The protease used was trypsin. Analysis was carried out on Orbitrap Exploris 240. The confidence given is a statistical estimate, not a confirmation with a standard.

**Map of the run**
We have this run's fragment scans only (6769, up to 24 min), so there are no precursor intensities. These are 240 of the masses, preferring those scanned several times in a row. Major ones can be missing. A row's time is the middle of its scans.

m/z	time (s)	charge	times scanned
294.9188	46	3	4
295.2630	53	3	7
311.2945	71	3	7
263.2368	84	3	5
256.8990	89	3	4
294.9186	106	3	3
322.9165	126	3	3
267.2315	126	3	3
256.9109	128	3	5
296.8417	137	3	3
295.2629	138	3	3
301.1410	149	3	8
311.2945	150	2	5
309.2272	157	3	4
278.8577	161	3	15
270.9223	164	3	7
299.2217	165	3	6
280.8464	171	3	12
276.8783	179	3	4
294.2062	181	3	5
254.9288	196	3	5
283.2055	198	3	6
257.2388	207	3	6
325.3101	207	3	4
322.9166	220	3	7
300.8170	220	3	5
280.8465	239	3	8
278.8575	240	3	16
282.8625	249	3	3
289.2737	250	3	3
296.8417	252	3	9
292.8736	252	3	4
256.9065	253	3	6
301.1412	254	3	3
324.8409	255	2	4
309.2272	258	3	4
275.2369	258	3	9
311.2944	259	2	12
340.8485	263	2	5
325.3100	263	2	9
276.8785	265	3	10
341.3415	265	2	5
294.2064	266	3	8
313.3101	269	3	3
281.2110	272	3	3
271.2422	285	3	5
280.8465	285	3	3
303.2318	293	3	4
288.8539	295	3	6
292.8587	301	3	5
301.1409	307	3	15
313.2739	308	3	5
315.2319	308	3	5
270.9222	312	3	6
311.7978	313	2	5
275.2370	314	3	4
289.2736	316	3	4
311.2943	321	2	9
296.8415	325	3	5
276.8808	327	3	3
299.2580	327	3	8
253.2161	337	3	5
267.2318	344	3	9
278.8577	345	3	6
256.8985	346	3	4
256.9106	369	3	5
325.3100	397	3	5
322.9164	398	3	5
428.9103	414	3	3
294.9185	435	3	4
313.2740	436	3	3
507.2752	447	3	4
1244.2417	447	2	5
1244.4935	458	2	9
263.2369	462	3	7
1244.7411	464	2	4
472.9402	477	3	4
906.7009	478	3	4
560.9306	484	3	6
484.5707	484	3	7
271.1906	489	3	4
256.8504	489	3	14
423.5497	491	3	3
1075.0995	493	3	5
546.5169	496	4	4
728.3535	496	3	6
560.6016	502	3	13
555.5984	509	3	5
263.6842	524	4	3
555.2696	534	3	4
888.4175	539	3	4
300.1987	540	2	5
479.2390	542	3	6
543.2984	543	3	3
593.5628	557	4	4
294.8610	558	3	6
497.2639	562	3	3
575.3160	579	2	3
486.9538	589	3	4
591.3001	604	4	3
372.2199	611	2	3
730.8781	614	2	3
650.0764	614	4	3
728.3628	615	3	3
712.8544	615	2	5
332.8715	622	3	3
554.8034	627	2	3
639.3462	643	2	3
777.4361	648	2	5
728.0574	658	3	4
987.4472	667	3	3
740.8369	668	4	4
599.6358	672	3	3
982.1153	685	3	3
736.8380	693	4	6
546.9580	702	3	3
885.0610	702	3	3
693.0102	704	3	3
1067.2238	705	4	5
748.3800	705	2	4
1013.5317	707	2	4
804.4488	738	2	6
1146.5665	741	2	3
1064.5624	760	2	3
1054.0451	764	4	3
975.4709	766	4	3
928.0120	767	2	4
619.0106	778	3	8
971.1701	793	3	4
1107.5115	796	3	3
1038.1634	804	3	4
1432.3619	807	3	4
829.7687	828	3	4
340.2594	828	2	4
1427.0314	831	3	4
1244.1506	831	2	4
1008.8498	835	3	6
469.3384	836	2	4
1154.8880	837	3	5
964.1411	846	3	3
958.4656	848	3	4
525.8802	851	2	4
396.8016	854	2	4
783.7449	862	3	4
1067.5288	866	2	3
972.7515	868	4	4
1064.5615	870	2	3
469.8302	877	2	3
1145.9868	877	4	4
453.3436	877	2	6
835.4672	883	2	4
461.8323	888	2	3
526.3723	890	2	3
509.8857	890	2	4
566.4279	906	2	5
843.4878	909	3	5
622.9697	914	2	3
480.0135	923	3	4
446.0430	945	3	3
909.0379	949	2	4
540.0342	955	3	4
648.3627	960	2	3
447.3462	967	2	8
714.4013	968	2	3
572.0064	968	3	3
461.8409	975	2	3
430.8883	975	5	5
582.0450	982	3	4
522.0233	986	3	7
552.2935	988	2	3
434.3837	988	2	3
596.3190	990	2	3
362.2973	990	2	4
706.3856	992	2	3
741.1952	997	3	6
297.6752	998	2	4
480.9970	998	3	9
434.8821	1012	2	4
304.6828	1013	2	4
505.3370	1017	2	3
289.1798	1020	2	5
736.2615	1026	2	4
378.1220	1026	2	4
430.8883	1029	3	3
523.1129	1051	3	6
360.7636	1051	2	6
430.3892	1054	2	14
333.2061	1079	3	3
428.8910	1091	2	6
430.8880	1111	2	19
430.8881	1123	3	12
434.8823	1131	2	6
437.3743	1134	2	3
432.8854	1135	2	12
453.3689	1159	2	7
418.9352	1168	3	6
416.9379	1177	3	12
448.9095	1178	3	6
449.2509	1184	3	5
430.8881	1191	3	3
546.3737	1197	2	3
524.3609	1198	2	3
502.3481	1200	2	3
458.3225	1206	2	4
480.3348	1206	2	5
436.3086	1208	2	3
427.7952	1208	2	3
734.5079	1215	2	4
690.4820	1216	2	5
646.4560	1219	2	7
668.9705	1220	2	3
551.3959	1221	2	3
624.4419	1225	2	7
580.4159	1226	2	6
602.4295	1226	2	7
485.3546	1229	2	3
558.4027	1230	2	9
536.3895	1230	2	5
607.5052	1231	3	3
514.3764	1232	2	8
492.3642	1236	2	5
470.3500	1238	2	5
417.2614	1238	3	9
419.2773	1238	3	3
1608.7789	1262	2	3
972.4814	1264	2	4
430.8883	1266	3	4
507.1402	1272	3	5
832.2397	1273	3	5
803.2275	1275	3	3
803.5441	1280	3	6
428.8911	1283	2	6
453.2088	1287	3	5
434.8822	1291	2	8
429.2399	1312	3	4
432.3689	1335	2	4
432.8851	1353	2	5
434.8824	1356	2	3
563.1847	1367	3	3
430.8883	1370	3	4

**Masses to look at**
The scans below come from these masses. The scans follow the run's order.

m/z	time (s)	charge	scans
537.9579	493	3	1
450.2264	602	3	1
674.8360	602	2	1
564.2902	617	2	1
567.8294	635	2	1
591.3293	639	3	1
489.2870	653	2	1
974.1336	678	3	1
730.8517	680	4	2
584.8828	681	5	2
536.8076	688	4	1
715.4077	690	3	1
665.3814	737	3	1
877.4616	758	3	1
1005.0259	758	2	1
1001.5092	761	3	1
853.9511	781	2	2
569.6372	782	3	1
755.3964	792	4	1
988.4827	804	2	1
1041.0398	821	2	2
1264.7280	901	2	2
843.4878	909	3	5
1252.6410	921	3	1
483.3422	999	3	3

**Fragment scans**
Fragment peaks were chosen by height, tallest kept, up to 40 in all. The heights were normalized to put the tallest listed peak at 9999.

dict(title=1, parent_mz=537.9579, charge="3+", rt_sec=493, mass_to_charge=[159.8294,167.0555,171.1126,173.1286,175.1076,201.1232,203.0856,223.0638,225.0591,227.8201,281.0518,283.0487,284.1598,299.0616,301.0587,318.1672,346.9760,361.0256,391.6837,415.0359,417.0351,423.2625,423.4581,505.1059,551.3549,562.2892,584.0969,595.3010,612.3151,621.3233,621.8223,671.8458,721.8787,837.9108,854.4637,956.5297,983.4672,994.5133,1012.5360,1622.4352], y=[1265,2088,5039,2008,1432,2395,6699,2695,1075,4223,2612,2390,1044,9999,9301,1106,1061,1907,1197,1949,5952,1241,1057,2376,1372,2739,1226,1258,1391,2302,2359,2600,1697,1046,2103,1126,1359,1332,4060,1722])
Assigned peaks:
171.1126,b2
423.2625,y3
551.3549,y4
562.2892,y10-NH3(2+)
595.3010,b12(2+)
612.3151,y11-H2O(2+)
621.3233,y11(2+)
621.8223,y11(2+) iso1
671.8458,y12(2+)
854.4637,y7
994.5133,y9-H2O
1012.5360,y9
Candidate: AVVTTQGTTSDKYIK
Conf.: very strong

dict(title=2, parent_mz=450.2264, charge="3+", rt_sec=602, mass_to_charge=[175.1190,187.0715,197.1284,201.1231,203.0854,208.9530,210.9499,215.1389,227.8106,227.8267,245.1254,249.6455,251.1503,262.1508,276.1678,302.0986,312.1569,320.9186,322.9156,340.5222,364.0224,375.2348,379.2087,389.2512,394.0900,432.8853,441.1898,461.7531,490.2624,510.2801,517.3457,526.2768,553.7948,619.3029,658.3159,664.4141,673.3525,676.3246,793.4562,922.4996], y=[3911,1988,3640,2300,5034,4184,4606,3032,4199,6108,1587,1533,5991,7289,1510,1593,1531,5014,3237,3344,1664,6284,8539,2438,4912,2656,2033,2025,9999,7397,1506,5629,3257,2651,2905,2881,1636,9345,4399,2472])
Assigned peaks:
175.1190,y1
187.0715,internal GE
201.1231,internal IS
245.1254,y2-NH3
251.1503,b2
262.1508,y2
302.0986,internal GED
375.2348,y3
379.2087,b3
490.2624,y4
526.2768,b4
619.3029,y5
658.3159,y6-H2O
676.3246,y6
Candidate: IHQFFGEDISR
Conf.: very strong

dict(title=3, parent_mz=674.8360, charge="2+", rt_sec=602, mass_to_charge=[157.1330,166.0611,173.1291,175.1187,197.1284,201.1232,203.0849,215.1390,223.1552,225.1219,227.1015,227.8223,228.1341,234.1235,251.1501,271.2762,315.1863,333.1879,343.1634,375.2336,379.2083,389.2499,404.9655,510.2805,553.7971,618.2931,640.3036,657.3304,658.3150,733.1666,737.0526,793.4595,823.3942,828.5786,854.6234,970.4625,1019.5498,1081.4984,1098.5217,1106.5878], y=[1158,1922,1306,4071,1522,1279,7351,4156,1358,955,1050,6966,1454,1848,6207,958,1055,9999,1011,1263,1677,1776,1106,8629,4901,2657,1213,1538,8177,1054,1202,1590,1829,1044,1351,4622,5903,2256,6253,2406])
The same neutral mass as scan 2, at another charge and at about the same time. Recurring here: scan 2's b2, b3, y1 and y3.
Assigned peaks:
175.1187,y1
223.1552,a2
251.1501,b2
375.2336,y3
379.2083,b3
618.2931,y10(2+)
658.3150,y6-H2O
823.3942,y7
970.4625,y8
1081.4984,y9-NH3
1098.5217,y9
Candidate: IHQFFGEDISR
Conf.: very strong

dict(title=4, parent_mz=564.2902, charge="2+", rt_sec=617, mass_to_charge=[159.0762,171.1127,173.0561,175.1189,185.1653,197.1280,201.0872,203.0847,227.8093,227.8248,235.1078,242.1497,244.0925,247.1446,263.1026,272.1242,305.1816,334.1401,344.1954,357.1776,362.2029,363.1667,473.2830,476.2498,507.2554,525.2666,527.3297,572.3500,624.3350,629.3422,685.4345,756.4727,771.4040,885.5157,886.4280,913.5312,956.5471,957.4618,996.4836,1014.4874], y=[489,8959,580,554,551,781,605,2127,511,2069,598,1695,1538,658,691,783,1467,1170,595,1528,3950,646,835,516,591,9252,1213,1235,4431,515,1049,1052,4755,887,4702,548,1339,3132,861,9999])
Assigned peaks:
159.0762,internal GT
171.1127,b2
235.1078,internal DF-CO
242.1497,b3
244.0925,internal GAD
247.1446,internal FV
263.1026,internal DF
305.1816,y3
334.1401,internal ADF
344.1954,y4-H2O
357.1776,b4
362.2029,y4
507.2554,y5-H2O
525.2666,y5
624.3350,y6
771.4040,y7
886.4280,y8
957.4618,y9
996.4836,y10-H2O
1014.4874,y10
Candidate: LGADFVYGGTK
Conf.: very strong

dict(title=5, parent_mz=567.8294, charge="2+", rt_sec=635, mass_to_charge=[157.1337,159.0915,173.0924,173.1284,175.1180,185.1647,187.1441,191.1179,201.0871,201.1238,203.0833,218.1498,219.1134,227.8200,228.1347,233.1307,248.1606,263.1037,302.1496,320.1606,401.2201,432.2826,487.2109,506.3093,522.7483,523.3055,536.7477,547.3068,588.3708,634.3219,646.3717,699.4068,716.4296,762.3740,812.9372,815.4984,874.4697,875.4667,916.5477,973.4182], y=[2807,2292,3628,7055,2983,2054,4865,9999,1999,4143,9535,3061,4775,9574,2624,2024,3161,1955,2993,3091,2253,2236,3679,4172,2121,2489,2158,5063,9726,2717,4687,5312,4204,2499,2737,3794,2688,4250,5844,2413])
Assigned peaks:
191.1179,a2
219.1134,b2
228.1347,internal GVA
248.1606,y2
302.1496,b3-H2O
320.1606,b3
401.2201,b4-H2O
432.2826,y4
523.3055,y10-H2O(2+)
588.3708,y6
699.4068,y7-NH3
716.4296,y7
815.4984,y8
916.5477,y9
Candidate: AFTVQGVALTK
Conf.: very strong

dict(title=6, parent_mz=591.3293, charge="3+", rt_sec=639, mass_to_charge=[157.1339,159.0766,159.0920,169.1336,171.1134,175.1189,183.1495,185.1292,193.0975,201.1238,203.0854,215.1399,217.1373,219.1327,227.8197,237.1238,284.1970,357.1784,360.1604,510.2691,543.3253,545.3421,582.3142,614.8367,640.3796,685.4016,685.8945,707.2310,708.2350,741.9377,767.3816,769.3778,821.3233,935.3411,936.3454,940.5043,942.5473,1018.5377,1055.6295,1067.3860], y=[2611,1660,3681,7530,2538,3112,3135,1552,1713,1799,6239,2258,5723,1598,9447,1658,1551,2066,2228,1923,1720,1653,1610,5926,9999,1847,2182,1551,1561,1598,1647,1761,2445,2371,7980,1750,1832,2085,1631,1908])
Assigned peaks:
159.0766,b2
201.1238,y2-NH3
614.8367,b11(2+)
685.4016,y13(2+)
741.9377,y14(2+)
942.5473,y9
1055.6295,y10
Candidate: SAMISNILIERPTGAAK
Conf.: strong

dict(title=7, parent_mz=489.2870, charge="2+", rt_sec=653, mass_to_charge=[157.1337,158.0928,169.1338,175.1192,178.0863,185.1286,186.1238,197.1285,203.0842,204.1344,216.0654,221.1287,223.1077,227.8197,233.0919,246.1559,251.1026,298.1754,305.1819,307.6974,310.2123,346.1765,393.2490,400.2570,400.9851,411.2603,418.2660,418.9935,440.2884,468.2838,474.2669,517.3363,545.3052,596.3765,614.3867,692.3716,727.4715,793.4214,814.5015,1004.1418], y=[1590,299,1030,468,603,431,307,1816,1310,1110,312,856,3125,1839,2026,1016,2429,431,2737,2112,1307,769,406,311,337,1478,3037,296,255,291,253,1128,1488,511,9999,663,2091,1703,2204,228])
Assigned peaks:
169.1338,internal PV-CO
186.1238,y2-H2O
197.1285,internal PV
204.1344,y2
223.1077,a2
233.0919,b2-H2O
251.1026,b2
298.1754,internal SLP
305.1819,y3
307.6974,y6(2+)
310.2123,internal LPV
346.1765,b3-H2O
400.2570,y4-H2O
411.2603,internal PVLT
418.2660,y4
468.2838,internal PVLTG
517.3363,y5
596.3765,y6-H2O
614.3867,y6
727.4715,y7
814.5015,y8
Candidate: YSLPVLTGK
Conf.: very strong

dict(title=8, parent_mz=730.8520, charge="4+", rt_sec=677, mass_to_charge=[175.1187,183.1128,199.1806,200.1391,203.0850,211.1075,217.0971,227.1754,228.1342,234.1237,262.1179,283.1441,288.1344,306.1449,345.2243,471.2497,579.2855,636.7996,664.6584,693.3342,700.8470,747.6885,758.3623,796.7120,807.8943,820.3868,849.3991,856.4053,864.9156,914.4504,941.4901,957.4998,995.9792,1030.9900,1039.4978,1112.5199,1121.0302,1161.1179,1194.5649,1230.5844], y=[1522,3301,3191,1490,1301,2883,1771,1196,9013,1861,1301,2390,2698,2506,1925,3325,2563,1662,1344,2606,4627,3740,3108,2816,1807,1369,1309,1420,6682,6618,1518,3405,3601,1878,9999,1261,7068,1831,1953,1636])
Assigned peaks:
175.1187,y1
200.1391,a2
211.1075,b2-NH3
228.1342,b2
234.1237,internal NF-CO
262.1179,internal NF
288.1344,internal FSA-H2O
306.1449,internal FSA
345.2243,y3
471.2497,y8(2+)
579.2855,y10(2+)
636.7996,y11(2+)
693.3342,y18(3+)
700.8470,y12(2+)
747.6885,y19(3+)
758.3623,y13(2+)
796.7120,y20(3+)
807.8943,y14(2+)
820.3868,y21(3+)
849.3991,y22(3+)
856.4053,y15-NH3(2+)
864.9156,y15(2+)
914.4504,y16(2+)
941.4901,y8
995.9792,y17(2+)
1030.9900,y18-NH3(2+)
1039.4978,y18(2+)
1112.5199,y19-NH3(2+)
1121.0302,y19(2+)
1194.5649,y20(2+)
Candidate: LNFSAFYSYVNVDKDTDSTHRDAVR
Conf.: very strong

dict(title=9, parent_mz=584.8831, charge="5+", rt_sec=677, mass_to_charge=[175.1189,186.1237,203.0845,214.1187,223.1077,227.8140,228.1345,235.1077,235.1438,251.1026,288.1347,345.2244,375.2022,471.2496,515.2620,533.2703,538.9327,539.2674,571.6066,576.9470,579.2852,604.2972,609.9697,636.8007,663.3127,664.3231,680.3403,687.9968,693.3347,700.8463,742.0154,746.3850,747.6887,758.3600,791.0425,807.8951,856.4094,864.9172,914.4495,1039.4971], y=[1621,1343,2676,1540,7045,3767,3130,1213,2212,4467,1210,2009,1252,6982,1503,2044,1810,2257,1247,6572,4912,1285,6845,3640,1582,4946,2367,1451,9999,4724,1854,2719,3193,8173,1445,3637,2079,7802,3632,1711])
The same neutral mass as scan 8, at another charge and at about the same time. Recurring here: that scan's y12(2+), y13(2+), y14(2+), y15(2+), y16(2+), y18(2+), y18(3+) and y19(3+).
Assigned peaks:
175.1189,y1
186.1237,internal VN-CO
214.1187,internal VN
223.1077,internal YS-CO
228.1345,b2
235.1077,internal FS
251.1026,internal YS
345.2244,y3
375.2022,b3
471.2496,y8(2+)
515.2620,b5-H2O
533.2703,b5
538.9327,y14(3+)
539.2674,y14(3+) iso1
576.9470,y15(3+)
579.2852,y10(2+)
609.9697,y16(3+)
636.8007,y11(2+)
663.3127,b6-NH3
664.3231,y17(3+)
680.3403,b6
693.3347,y18(3+)
700.8463,y12(2+)
747.6887,y19(3+)
758.3600,y13(2+)
807.8951,y14(2+)
856.4094,y15-NH3(2+)
864.9172,y15(2+)
914.4495,y16(2+)
1039.4971,y18(2+)
Candidate: LNFSAFYSYVNVDKDTDSTHRDAVR
Conf.: very strong

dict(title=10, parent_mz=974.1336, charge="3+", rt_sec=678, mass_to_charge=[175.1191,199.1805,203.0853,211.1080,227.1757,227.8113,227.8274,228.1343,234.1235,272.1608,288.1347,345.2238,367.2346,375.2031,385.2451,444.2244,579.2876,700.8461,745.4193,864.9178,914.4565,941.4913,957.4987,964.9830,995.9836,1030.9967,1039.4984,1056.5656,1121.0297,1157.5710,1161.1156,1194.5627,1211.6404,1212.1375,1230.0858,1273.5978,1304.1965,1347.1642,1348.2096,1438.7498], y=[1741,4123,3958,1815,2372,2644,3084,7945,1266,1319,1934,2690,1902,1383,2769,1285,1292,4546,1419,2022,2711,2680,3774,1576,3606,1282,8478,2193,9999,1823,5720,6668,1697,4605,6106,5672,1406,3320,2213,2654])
The same neutral mass as scan 8, at another charge and at about the same time. Shared peaks include that scan's y10(2+), y12(2+), y15(2+), y16(2+), y17(2+), y18(2+), y19(2+) and y20(2+).
Assigned peaks:
175.1191,y1
211.1080,b2-NH3
228.1343,b2
345.2238,y3
375.2031,b3
444.2244,b4-H2O
579.2876,y10(2+)
700.8461,y12(2+)
864.9178,y15(2+)
914.4565,y16(2+)
941.4913,y8
995.9836,y17(2+)
1039.4984,y18(2+)
1121.0297,y19(2+)
1157.5710,y10
1194.5627,y20(2+)
1230.0858,y21(2+)
1273.5978,y22(2+)
Candidate: LNFSAFYSYVNVDKDTDSTHRDAVR
Conf.: very strong

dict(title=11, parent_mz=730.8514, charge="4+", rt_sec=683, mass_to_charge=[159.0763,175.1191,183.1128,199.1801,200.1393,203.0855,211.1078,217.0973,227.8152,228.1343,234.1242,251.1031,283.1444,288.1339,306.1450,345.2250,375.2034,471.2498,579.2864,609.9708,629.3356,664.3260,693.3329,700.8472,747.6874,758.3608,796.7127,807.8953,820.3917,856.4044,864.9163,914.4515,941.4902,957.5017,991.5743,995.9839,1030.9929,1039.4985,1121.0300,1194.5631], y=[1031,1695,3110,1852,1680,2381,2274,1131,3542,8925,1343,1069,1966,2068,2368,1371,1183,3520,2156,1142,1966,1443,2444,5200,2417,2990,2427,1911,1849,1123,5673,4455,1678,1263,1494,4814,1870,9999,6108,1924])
Same precursor as scan 8 and at about the same time. Recurring here: that scan's y17(2+), y18(2+), y18(3+), y19(2+), y19(3+), y20(2+), y20(3+) and y21(3+).
Assigned peaks:
159.0763,internal SA
175.1191,y1
200.1393,a2
211.1078,b2-NH3
228.1343,b2
251.1031,internal YS
288.1339,internal FSA-H2O
306.1450,internal FSA
345.2250,y3
375.2034,b3
471.2498,y8(2+)
579.2864,y10(2+)
609.9708,y16(3+)
664.3260,y17(3+)
693.3329,y18(3+)
700.8472,y12(2+)
747.6874,y19(3+)
758.3608,y13(2+)
796.7127,y20(3+)
807.8953,y14(2+)
820.3917,y21(3+)
856.4044,y15-NH3(2+)
864.9163,y15(2+)
914.4515,y16(2+)
941.4902,y8
995.9839,y17(2+)
1030.9929,y18-NH3(2+)
1039.4985,y18(2+)
1121.0300,y19(2+)
1194.5631,y20(2+)
Candidate: LNFSAFYSYVNVDKDTDSTHRDAVR
Conf.: very strong

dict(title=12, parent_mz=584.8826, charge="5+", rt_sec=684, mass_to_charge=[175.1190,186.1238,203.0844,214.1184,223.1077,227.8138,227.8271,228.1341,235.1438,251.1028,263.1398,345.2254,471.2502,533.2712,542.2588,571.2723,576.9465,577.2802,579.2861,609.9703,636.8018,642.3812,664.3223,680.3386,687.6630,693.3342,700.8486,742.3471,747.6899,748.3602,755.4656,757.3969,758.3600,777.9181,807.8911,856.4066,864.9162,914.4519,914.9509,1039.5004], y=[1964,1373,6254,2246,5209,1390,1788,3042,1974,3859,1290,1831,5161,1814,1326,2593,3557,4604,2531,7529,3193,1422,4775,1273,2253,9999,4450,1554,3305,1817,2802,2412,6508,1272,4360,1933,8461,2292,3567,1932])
The same neutral mass as scan 11, in a different charge state and at about the same time. Recurring here: that scan's y14(2+), y15(2+), y16(2+), y16(3+), y17(3+), y18(2+), y18(3+) and y19(3+).
Assigned peaks:
175.1190,y1
186.1238,internal VN-CO
214.1184,internal VN
223.1077,internal YS-CO
228.1341,b2
235.1438,internal YV-CO
251.1028,internal YS
263.1398,internal YV
345.2254,y3
471.2502,y8(2+)
533.2712,b5
576.9465,y15(3+)
577.2802,y15(3+) iso1
579.2861,y10(2+)
609.9703,y16(3+)
636.8018,y11(2+)
664.3223,y17(3+)
680.3386,b6
693.3342,y18(3+)
700.8486,y12(2+)
747.6899,y19(3+)
758.3600,y13(2+)
807.8911,y14(2+)
856.4066,y15-NH3(2+)
864.9162,y15(2+)
914.4519,y16(2+)
914.9509,y16(2+) iso1
1039.5004,y18(2+)
Candidate: LNFSAFYSYVNVDKDTDSTHRDAVR
Conf.: very strong

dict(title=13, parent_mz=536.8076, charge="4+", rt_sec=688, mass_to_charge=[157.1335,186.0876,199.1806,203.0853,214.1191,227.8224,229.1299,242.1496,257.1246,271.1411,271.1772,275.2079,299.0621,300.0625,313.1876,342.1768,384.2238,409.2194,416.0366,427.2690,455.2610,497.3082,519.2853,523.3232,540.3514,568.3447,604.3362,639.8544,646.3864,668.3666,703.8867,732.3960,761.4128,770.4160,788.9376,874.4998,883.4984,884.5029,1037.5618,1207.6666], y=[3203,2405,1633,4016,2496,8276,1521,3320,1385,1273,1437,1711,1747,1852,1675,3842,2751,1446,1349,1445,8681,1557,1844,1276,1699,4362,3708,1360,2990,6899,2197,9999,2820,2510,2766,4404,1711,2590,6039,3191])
Assigned peaks:
186.0876,internal GAG
214.1191,b3
242.1496,internal AIG
257.1246,internal GAGA
275.2079,y2
313.1876,internal AAIG
384.2238,b5
427.2690,a6
455.2610,b6
519.2853,y8(2+)
540.3514,a7
568.3447,b7
604.3362,y10(2+)
639.8544,y11(2+)
646.3864,y5
668.3666,y12(2+)
703.8867,y13(2+)
732.3960,y14(2+)
761.4128,y6
788.9376,y15(2+)
874.4998,y7
1037.5618,y8
1207.6666,y10
Candidate: AAAIGALLGAGAGLYLDNKEKK
Conf.: very strong

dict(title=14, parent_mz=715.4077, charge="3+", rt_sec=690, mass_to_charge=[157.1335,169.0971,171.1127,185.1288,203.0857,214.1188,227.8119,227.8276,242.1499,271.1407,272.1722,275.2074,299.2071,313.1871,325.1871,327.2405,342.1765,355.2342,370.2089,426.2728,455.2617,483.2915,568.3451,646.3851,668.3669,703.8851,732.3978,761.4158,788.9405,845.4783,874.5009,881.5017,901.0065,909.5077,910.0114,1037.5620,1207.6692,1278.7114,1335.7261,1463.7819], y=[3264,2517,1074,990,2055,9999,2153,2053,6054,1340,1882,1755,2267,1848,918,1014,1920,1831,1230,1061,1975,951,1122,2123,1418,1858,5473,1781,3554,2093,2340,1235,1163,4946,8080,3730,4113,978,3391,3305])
Same neutral mass as scan 13, at another charge and at about the same time. Shared peaks include that scan's y6, y7, y8, y10, y12(2+), y13(2+), y14(2+) and y15(2+).
Assigned peaks:
157.1335,internal AI-CO
171.1127,internal IG
185.1288,internal AI
214.1188,b3
242.1499,internal AIG
275.2074,y2
313.1871,internal AAIG
355.2342,internal IGAL
455.2617,b6
568.3451,b7
646.3851,y5
668.3669,y12(2+)
703.8851,y13(2+)
732.3978,y14(2+)
761.4158,y6
788.9405,y15(2+)
845.4783,y16(2+)
874.5009,y7
909.5077,y18(2+)
910.0114,y18(2+) iso1
1037.5620,y8
1207.6692,y10
1278.7114,y11
1335.7261,y12
1463.7819,y14
Candidate: AAAIGALLGAGAGLYLDNKEKK
Conf.: very strong

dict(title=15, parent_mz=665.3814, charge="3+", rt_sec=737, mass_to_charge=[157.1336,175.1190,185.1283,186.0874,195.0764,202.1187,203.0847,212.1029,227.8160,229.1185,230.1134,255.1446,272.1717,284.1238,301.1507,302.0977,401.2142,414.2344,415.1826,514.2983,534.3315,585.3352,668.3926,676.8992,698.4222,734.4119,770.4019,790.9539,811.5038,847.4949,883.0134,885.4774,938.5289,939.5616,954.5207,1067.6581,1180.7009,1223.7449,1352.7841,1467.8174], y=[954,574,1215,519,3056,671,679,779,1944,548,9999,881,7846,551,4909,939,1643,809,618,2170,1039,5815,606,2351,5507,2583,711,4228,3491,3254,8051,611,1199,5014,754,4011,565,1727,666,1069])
Assigned peaks:
157.1336,internal AL-CO
175.1190,y1
185.1283,internal AL
202.1187,a2
212.1029,b2-H2O
229.1185,internal LD
230.1134,b2
255.1446,y2-NH3
272.1717,y2
284.1238,b3-NH3
301.1507,b3
302.0977,internal DEG
401.2142,y3
414.2344,b4
415.1826,internal LDEG
514.2983,y4
534.3315,y9(2+)
585.3352,y5
676.8992,y12(2+)
698.4222,y6
734.4119,y13(2+)
790.9539,y14(2+)
811.5038,y7
847.4949,y15(2+)
883.0134,y16(2+)
938.5289,y17-NH3(2+)
939.5616,y8
1067.6581,y9
1223.7449,y11
1352.7841,y12
1467.8174,y13
Candidate: TQALLDEGVKQILAIEPR
Conf.: very strong

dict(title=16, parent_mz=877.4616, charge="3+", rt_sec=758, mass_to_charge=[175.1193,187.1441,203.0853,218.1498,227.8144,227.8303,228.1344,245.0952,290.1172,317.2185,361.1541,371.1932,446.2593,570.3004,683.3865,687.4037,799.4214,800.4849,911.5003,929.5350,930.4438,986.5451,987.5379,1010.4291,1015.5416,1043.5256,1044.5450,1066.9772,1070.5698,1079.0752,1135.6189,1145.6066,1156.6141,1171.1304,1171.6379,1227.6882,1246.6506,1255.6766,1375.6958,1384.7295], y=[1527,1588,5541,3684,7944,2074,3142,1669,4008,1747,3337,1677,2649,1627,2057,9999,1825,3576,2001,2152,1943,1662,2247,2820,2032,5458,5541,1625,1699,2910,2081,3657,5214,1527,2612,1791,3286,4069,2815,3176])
Assigned peaks:
203.0853,internal AM
218.1498,y2
290.1172,b3
317.2185,y3
361.1541,b4
371.1932,internal EIGA
446.2593,y4
570.3004,b12-NH3(2+)
687.4037,y7
800.4849,y8
929.5350,y9
930.4438,b10
1015.5416,a11
1043.5256,b11
1044.5450,y10
1070.5698,y21-NH3(2+)
1079.0752,y21(2+)
1135.6189,y22(2+)
1145.6066,y11
1156.6141,b12
1171.1304,y23(2+)
1171.6379,y23(2+) iso1
1227.6882,a13
1246.6506,y12
1255.6766,b13
1375.6958,y13
1384.7295,b14
Candidate: SAMALGADRGILVETTDEIGALEVAK
Conf.: very strong

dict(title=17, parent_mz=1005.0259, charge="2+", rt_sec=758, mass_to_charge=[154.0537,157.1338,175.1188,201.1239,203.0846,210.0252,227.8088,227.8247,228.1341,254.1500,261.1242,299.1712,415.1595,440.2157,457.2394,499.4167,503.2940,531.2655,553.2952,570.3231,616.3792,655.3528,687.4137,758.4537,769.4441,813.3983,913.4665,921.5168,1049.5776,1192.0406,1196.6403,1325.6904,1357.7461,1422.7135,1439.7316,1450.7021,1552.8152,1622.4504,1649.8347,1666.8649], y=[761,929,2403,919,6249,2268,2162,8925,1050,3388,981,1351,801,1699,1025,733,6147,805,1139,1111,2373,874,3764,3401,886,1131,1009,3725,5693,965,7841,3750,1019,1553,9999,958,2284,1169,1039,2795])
Assigned peaks:
175.1188,y1
201.1239,internal SL
228.1341,internal NL
254.1500,b3-H2O
299.1712,internal LAN
440.2157,b5-NH3
457.2394,b5
503.2940,y5
553.2952,b6-NH3
570.3231,b6
616.3792,y6
687.4137,y7
758.4537,y8
813.3983,b8
921.5168,y9
1049.5776,y10
1196.6403,y11
1325.6904,y12
1422.7135,y13-NH3
1439.7316,y13
1552.8152,y14
1649.8347,y15-NH3
1666.8649,y15
Candidate: ASLANLNEFQYAAIGASLR
Conf.: very strong

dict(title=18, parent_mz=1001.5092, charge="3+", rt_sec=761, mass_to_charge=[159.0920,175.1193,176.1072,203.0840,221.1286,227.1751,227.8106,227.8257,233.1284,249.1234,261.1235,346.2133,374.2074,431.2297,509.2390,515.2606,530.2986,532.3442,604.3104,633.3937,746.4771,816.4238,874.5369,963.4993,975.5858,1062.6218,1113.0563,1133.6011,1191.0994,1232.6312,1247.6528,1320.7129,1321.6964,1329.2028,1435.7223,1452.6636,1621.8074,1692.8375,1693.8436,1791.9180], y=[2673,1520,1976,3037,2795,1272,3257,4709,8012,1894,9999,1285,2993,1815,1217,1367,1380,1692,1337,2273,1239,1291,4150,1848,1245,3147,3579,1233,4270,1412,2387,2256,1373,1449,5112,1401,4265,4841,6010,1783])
Assigned peaks:
159.0920,W immonium
221.1286,a2
233.1284,internal PY-CO
249.1234,b2
261.1235,internal PY
374.2074,internal PYI
431.2297,internal PYIG
509.2390,b4
530.2986,internal PYIGV
532.3442,y5
604.3104,b5-H2O
633.3937,y6
746.4771,y7
874.5369,y9
975.5858,y10
1062.6218,y11
1113.0563,y22(2+)
1191.0994,y24(2+)
1247.6528,y25(2+)
1320.7129,y13
1435.7223,y14
1621.8074,y15
1692.8375,y16
1693.8436,y16 iso1
1791.9180,y17
Candidate: FTPYIGVGGTAFVAWDEESTGALTGTKVK
Conf.: very strong

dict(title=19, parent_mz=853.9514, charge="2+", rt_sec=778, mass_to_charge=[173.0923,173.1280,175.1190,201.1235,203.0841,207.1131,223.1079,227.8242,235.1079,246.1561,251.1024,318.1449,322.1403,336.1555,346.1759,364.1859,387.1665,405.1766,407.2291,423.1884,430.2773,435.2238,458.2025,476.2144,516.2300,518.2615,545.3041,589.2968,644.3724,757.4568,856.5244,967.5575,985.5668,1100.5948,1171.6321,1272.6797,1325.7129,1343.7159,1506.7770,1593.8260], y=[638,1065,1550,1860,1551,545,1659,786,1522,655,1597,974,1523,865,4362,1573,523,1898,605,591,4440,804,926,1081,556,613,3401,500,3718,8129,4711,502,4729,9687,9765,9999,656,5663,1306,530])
Assigned peaks:
173.0923,internal AT
173.1280,a2
175.1190,y1
201.1235,b2
207.1131,internal YA-CO
223.1079,internal SY-CO
235.1079,internal YA
246.1561,y2
251.1024,internal SY
318.1449,internal YAT-H2O
322.1403,internal SYA
336.1555,internal YAT
346.1759,b3-H2O
364.1859,b3
407.2291,a4
423.1884,internal SYAT
430.2773,y4
435.2238,b4
518.2615,b5-H2O
545.3041,y5
589.2968,b6-H2O
644.3724,y6
757.4568,y7
856.5244,y8
967.5575,y9-H2O
985.5668,y9
1100.5948,y10
1171.6321,y11
1272.6797,y12
1325.7129,y13-H2O
1343.7159,y13
1506.7770,y14
Candidate: ISYATADEVLVDALAR
Conf.: very strong

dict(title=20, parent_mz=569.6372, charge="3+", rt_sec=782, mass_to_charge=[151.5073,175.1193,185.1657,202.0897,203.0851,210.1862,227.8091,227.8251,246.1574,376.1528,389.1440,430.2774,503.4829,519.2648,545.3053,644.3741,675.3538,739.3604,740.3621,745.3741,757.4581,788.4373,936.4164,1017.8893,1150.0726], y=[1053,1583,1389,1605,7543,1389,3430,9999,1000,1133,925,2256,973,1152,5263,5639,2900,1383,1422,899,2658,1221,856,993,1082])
The same neutral mass as scan 19, in a different charge state and at about the same time. Recurring here: that scan's y1, y2, y4, y5, y6 and y7.
Assigned peaks:
175.1193,y1
246.1574,y2
430.2774,y4
545.3053,y5
644.3741,y6
757.4581,y7
Candidate: ISYATADEVLVDALAR
Conf.: strong

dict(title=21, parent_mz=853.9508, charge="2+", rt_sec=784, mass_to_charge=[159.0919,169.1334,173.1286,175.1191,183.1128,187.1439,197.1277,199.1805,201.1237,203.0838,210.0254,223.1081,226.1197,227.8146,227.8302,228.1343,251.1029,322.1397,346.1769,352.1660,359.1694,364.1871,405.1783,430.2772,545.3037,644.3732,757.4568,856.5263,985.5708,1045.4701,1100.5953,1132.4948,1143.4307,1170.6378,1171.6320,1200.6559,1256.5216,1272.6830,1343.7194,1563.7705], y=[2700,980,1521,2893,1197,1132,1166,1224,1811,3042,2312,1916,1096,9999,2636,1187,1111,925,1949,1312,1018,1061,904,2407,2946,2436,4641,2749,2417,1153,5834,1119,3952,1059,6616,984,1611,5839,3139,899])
The same precursor as scan 19 and at about the same time. Recurring here: that scan's y6, y7, y8, y9, y10, y11, y12 and y13.
Assigned peaks:
173.1286,a2
175.1191,y1
183.1128,b2-H2O
201.1237,b2
223.1081,internal SY-CO
251.1029,internal SY
322.1397,internal SYA
346.1769,b3-H2O
364.1871,b3
430.2772,y4
545.3037,y5
644.3732,y6
757.4568,y7
856.5263,y8
985.5708,y9
1100.5953,y10
1171.6320,y11
1272.6830,y12
1343.7194,y13
Candidate: ISYATADEVLVDALAR
Conf.: very strong

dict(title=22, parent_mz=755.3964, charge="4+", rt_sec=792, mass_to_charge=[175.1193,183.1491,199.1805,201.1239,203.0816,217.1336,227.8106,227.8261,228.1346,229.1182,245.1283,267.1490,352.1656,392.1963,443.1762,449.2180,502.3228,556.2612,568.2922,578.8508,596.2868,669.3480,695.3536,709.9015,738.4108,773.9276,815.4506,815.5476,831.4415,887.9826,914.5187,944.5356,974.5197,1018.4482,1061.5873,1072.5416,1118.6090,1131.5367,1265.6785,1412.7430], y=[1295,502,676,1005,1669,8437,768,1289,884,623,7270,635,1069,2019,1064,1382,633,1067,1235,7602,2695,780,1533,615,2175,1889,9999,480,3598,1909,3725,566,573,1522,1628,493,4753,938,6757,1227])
Assigned peaks:
175.1193,y1
228.1346,b2
578.8508,y10(2+)
709.9015,y12(2+)
738.4108,y13(2+)
773.9276,y14(2+)
831.4415,y15(2+)
887.9826,y16(2+)
944.5356,y17(2+)
1018.4482,b9
1131.5367,b10
Candidate: LNVDDQAFDILIDAGFDPVYGARPLKR
Conf.: strong

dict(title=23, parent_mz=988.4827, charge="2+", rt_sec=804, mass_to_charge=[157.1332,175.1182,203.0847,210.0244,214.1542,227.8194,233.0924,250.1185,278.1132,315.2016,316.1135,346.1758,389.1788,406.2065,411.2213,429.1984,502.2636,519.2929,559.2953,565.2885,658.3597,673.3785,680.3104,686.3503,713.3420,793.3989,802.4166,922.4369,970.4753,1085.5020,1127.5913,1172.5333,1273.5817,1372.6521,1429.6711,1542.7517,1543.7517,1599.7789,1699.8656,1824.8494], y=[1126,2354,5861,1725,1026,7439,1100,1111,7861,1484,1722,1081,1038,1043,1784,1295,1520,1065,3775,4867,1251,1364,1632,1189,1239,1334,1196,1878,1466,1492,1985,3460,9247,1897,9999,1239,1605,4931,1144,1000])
Assigned peaks:
175.1182,y1
250.1185,a2
278.1132,b2
565.2885,y4
680.3104,y5
686.3503,b7-NH3
793.3989,y6
922.4369,y7
1085.5020,y8
1172.5333,y9
1273.5817,y10
1372.6521,y11
1429.6711,y12
1542.7517,y13
1543.7517,y13 iso1
1599.7789,y14
Candidate: YNVGLGVTSYELDFWGR
Conf.: very strong

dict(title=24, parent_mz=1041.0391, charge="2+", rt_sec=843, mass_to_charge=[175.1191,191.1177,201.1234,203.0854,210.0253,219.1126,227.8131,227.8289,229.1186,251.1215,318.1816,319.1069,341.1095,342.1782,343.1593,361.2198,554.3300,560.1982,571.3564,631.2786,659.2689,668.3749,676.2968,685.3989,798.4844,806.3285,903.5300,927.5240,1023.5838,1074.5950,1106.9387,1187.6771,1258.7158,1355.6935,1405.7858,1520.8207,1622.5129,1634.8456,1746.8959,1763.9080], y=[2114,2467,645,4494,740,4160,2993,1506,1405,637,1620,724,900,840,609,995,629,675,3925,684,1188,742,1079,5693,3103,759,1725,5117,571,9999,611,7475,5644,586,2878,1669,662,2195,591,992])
Assigned peaks:
175.1191,y1
191.1177,a2
201.1234,internal LS
219.1126,b2
229.1186,internal VE
318.1816,b3
343.1593,internal VEN
361.2198,y3
554.3300,y5-NH3
571.3564,y5
659.2689,b6-NH3
668.3749,y6-NH3
676.2968,b6
685.3989,y6
798.4844,y7
806.3285,b7-NH3
927.5240,y8
1074.5950,y9
1187.6771,y10
1258.7158,y11
1405.7858,y12
1520.8207,y13
1634.8456,y14
1763.9080,y15
Candidate: AFVENDFALFEINPLSVR
Conf.: very strong

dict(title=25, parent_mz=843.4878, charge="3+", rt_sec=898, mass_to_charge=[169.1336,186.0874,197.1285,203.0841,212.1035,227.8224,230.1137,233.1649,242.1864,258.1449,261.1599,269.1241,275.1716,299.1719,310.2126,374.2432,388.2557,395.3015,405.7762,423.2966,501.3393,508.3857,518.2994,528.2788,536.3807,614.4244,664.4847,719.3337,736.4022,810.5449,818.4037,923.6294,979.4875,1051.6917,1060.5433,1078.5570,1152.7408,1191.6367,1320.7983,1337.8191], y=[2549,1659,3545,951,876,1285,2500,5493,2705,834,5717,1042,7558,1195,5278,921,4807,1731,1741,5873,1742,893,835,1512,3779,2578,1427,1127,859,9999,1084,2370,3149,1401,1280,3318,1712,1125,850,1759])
Assigned peaks:
169.1336,internal PV-CO
186.0874,internal GQ
197.1285,internal PV
212.1035,internal QT-H2O
230.1137,internal QT
233.1649,a2
242.1864,internal IK
258.1449,y2-NH3
261.1599,b2
275.1716,y2
299.1719,internal LGQ
310.2126,internal LPV
374.2432,b3
388.2557,y3
405.7762,y7(2+)
423.2966,internal LPVL
501.3393,y4
518.2994,b5
536.3807,internal PVLII
614.4244,y5
736.4022,b7
810.5449,y7
923.6294,y8
979.4875,b9
1051.6917,y9
1060.5433,b10-H2O
1078.5570,b10
1152.7408,y10
1191.6367,b11
1320.7983,y12-NH3
1337.8191,y12
Candidate: FLLGSFAQDVLGQTQLPVLIIKQ
Conf.: very strong

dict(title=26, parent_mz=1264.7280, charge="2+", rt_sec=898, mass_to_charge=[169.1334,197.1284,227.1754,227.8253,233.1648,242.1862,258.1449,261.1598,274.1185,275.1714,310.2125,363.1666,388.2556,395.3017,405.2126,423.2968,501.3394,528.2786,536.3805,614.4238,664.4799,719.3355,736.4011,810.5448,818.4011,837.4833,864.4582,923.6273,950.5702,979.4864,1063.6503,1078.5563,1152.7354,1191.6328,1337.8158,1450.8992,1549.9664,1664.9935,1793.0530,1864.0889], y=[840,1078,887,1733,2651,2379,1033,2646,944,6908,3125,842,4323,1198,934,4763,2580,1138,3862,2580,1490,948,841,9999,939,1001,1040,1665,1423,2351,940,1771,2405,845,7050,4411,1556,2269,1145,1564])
The same neutral mass as scan 25, in a different charge state and at about the same time. Recurring here: that scan's y2, y3, y4, y5, y7, y8, y10 and y12.
Assigned peaks:
169.1334,internal PV-CO
197.1284,internal PV
227.1754,internal LL
233.1648,a2
242.1862,internal IK
258.1449,y2-NH3
261.1598,b2
275.1714,y2
310.2125,internal LPV
363.1666,internal GSFA
388.2556,y3
405.2126,internal LGSF
423.2968,internal LPVL
501.3394,y4
536.3805,internal PVLII
614.4238,y5
664.4799,internal PVLIIK
736.4011,b7
810.5448,y7
864.4582,b8
923.6273,y8
979.4864,b9
1078.5563,b10
1152.7354,y10
1191.6328,b11
1337.8158,y12
1450.8992,y13
1549.9664,y14
1664.9935,y15
1793.0530,y16
1864.0889,y17
Candidate: FLLGSFAQDVLGQTQLPVLIIKQ
Conf.: very strong

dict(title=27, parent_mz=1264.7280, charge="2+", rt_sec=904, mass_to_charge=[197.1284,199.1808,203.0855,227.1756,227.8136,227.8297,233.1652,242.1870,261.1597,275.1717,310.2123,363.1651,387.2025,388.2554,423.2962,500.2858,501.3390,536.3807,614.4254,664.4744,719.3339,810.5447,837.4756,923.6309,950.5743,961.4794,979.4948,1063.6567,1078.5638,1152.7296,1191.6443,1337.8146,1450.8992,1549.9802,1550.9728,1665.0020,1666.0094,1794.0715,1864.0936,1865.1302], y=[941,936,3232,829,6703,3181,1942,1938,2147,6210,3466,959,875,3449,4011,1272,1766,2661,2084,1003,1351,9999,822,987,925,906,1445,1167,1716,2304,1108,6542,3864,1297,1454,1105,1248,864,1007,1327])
The same precursor as scan 26 and at about the same time. The peaks in common include scan 26's y7, y8, y10, y12, y13, y14, y15 and y17.
Assigned peaks:
197.1284,internal PV
199.1808,internal LL-CO
227.1756,internal LL
233.1652,a2
242.1870,internal IK
261.1597,b2
275.1717,y2
310.2123,internal LPV
363.1651,internal GSFA
388.2554,y3
423.2962,internal LPVL
500.2858,b5-H2O
501.3390,y4
536.3807,internal PVLII
614.4254,y5
664.4744,internal PVLIIK
810.5447,y7
923.6309,y8
961.4794,b9-H2O
979.4948,b9
1078.5638,b10
1152.7296,y10
1191.6443,b11
1337.8146,y12
1450.8992,y13
1549.9802,y14
1550.9728,y14 iso1
1665.0020,y15
1666.0094,y15 iso1
1864.0936,y17
Candidate: FLLGSFAQDVLGQTQLPVLIIKQ
Conf.: very strong

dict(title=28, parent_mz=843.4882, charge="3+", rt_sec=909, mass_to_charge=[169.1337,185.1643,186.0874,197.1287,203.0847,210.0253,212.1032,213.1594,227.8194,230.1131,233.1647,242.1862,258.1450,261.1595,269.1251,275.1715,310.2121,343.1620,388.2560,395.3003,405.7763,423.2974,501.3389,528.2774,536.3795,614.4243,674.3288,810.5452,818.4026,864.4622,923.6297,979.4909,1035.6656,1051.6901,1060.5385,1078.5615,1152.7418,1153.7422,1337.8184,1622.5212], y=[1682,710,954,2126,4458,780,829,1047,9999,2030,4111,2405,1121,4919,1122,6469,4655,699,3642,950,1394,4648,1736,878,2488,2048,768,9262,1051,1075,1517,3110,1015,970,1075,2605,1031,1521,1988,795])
Same precursor as scan 25 and at about the same time. Recurring here: scan 25's y4, y5, y7, y7(2+), y8, y9, y10 and y12.
Assigned peaks:
169.1337,internal PV-CO
185.1643,internal VL-CO
186.0874,internal GQ
197.1287,internal PV
212.1032,internal QT-H2O
213.1594,internal VL
230.1131,internal QT
233.1647,a2
242.1862,internal IK
258.1450,y2-NH3
261.1595,b2
275.1715,y2
310.2121,internal LPV
343.1620,internal QDV
388.2560,y3
405.7763,y7(2+)
423.2974,internal LPVL
501.3389,y4
536.3795,internal PVLII
614.4243,y5
810.5452,y7
864.4622,b8
923.6297,y8
979.4909,b9
1051.6901,y9
1060.5385,b10-H2O
1078.5615,b10
1152.7418,y10
1337.8184,y12
Candidate: FLLGSFAQDVLGQTQLPVLIIKQ
Conf.: very strong

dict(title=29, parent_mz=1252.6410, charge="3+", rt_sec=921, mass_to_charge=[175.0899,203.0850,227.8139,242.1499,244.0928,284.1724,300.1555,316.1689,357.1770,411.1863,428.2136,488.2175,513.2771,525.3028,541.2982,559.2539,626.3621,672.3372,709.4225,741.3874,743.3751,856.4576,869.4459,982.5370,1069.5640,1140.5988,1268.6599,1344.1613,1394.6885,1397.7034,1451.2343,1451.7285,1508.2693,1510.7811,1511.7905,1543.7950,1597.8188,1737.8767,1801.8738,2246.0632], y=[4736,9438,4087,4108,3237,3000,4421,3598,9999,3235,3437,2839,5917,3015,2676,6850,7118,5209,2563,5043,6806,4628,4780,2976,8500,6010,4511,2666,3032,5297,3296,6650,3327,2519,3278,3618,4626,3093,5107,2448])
Assigned peaks:
175.0899,a2
203.0850,b2
242.1499,internal LQ
244.0928,internal QD
284.1724,y2
300.1555,internal DIA
316.1689,b3
357.1770,internal LQD
428.2136,internal QDIA
488.2175,internal MLQD
513.2771,y5
559.2539,b5
626.3621,y6
672.3372,b6
741.3874,y7
743.3751,b7
856.4576,b8
869.4459,y8
982.5370,y9
1394.6885,y13-H2O
Candidate: AMLQDIAILTGATVISEEVGMSLEQ(deam)ATLQDLGTAHK
Conf.: weak
Also possible: AMLQDIAILTGATVISEEVGMSLEQATLQDLGTAHK via the M+1 peak (very weak)
Either deamidation, or the instrument picked a heavier isotope.

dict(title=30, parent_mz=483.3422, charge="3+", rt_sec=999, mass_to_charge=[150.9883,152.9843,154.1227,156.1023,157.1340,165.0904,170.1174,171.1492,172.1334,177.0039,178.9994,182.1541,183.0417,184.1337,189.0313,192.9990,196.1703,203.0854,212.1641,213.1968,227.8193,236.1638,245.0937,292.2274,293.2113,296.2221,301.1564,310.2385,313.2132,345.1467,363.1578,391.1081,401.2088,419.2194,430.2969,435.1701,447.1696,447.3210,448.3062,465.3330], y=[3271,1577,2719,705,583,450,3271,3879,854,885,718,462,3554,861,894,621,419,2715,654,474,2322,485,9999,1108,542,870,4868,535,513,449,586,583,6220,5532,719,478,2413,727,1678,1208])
Assigned peaks: -
Candidate: no reliable match

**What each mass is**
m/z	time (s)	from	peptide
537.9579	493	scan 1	AVVTTQGTTSDKYIK
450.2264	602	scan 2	IHQFFGEDISR
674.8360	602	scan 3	IHQFFGEDISR
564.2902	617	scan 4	LGADFVYGGTK
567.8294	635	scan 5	AFTVQGVALTK
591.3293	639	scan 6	SAMISNILIERPTGAAK
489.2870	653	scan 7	YSLPVLTGK
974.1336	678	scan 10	LNFSAFYSYVNVDKDTDSTHRDAVR
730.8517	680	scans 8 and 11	LNFSAFYSYVNVDKDTDSTHRDAVR
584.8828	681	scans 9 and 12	LNFSAFYSYVNVDKDTDSTHRDAVR
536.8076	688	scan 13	AAAIGALLGAGAGLYLDNKEKK
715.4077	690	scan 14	AAAIGALLGAGAGLYLDNKEKK
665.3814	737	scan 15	TQALLDEGVKQILAIEPR
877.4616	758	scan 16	SAMALGADRGILVETTDEIGALEVAK
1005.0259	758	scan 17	ASLANLNEFQYAAIGASLR
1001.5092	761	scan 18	FTPYIGVGGTAFVAWDEESTGALTGTKVK
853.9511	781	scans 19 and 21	ISYATADEVLVDALAR
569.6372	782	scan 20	ISYATADEVLVDALAR
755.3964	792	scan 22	LNVDDQAFDILIDAGFDPVYGARPLKR
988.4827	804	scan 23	YNVGLGVTSYELDFWGR
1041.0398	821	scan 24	AFVENDFALFEINPLSVR
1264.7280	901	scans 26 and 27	FLLGSFAQDVLGQTQLPVLIIKQ
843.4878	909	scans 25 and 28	FLLGSFAQDVLGQTQLPVLIIKQ
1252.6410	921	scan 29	AMLQDIAILTGATVISEEVGMSLEQ(deam)ATLQDLGTAHK (uncertain)
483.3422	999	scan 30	unknown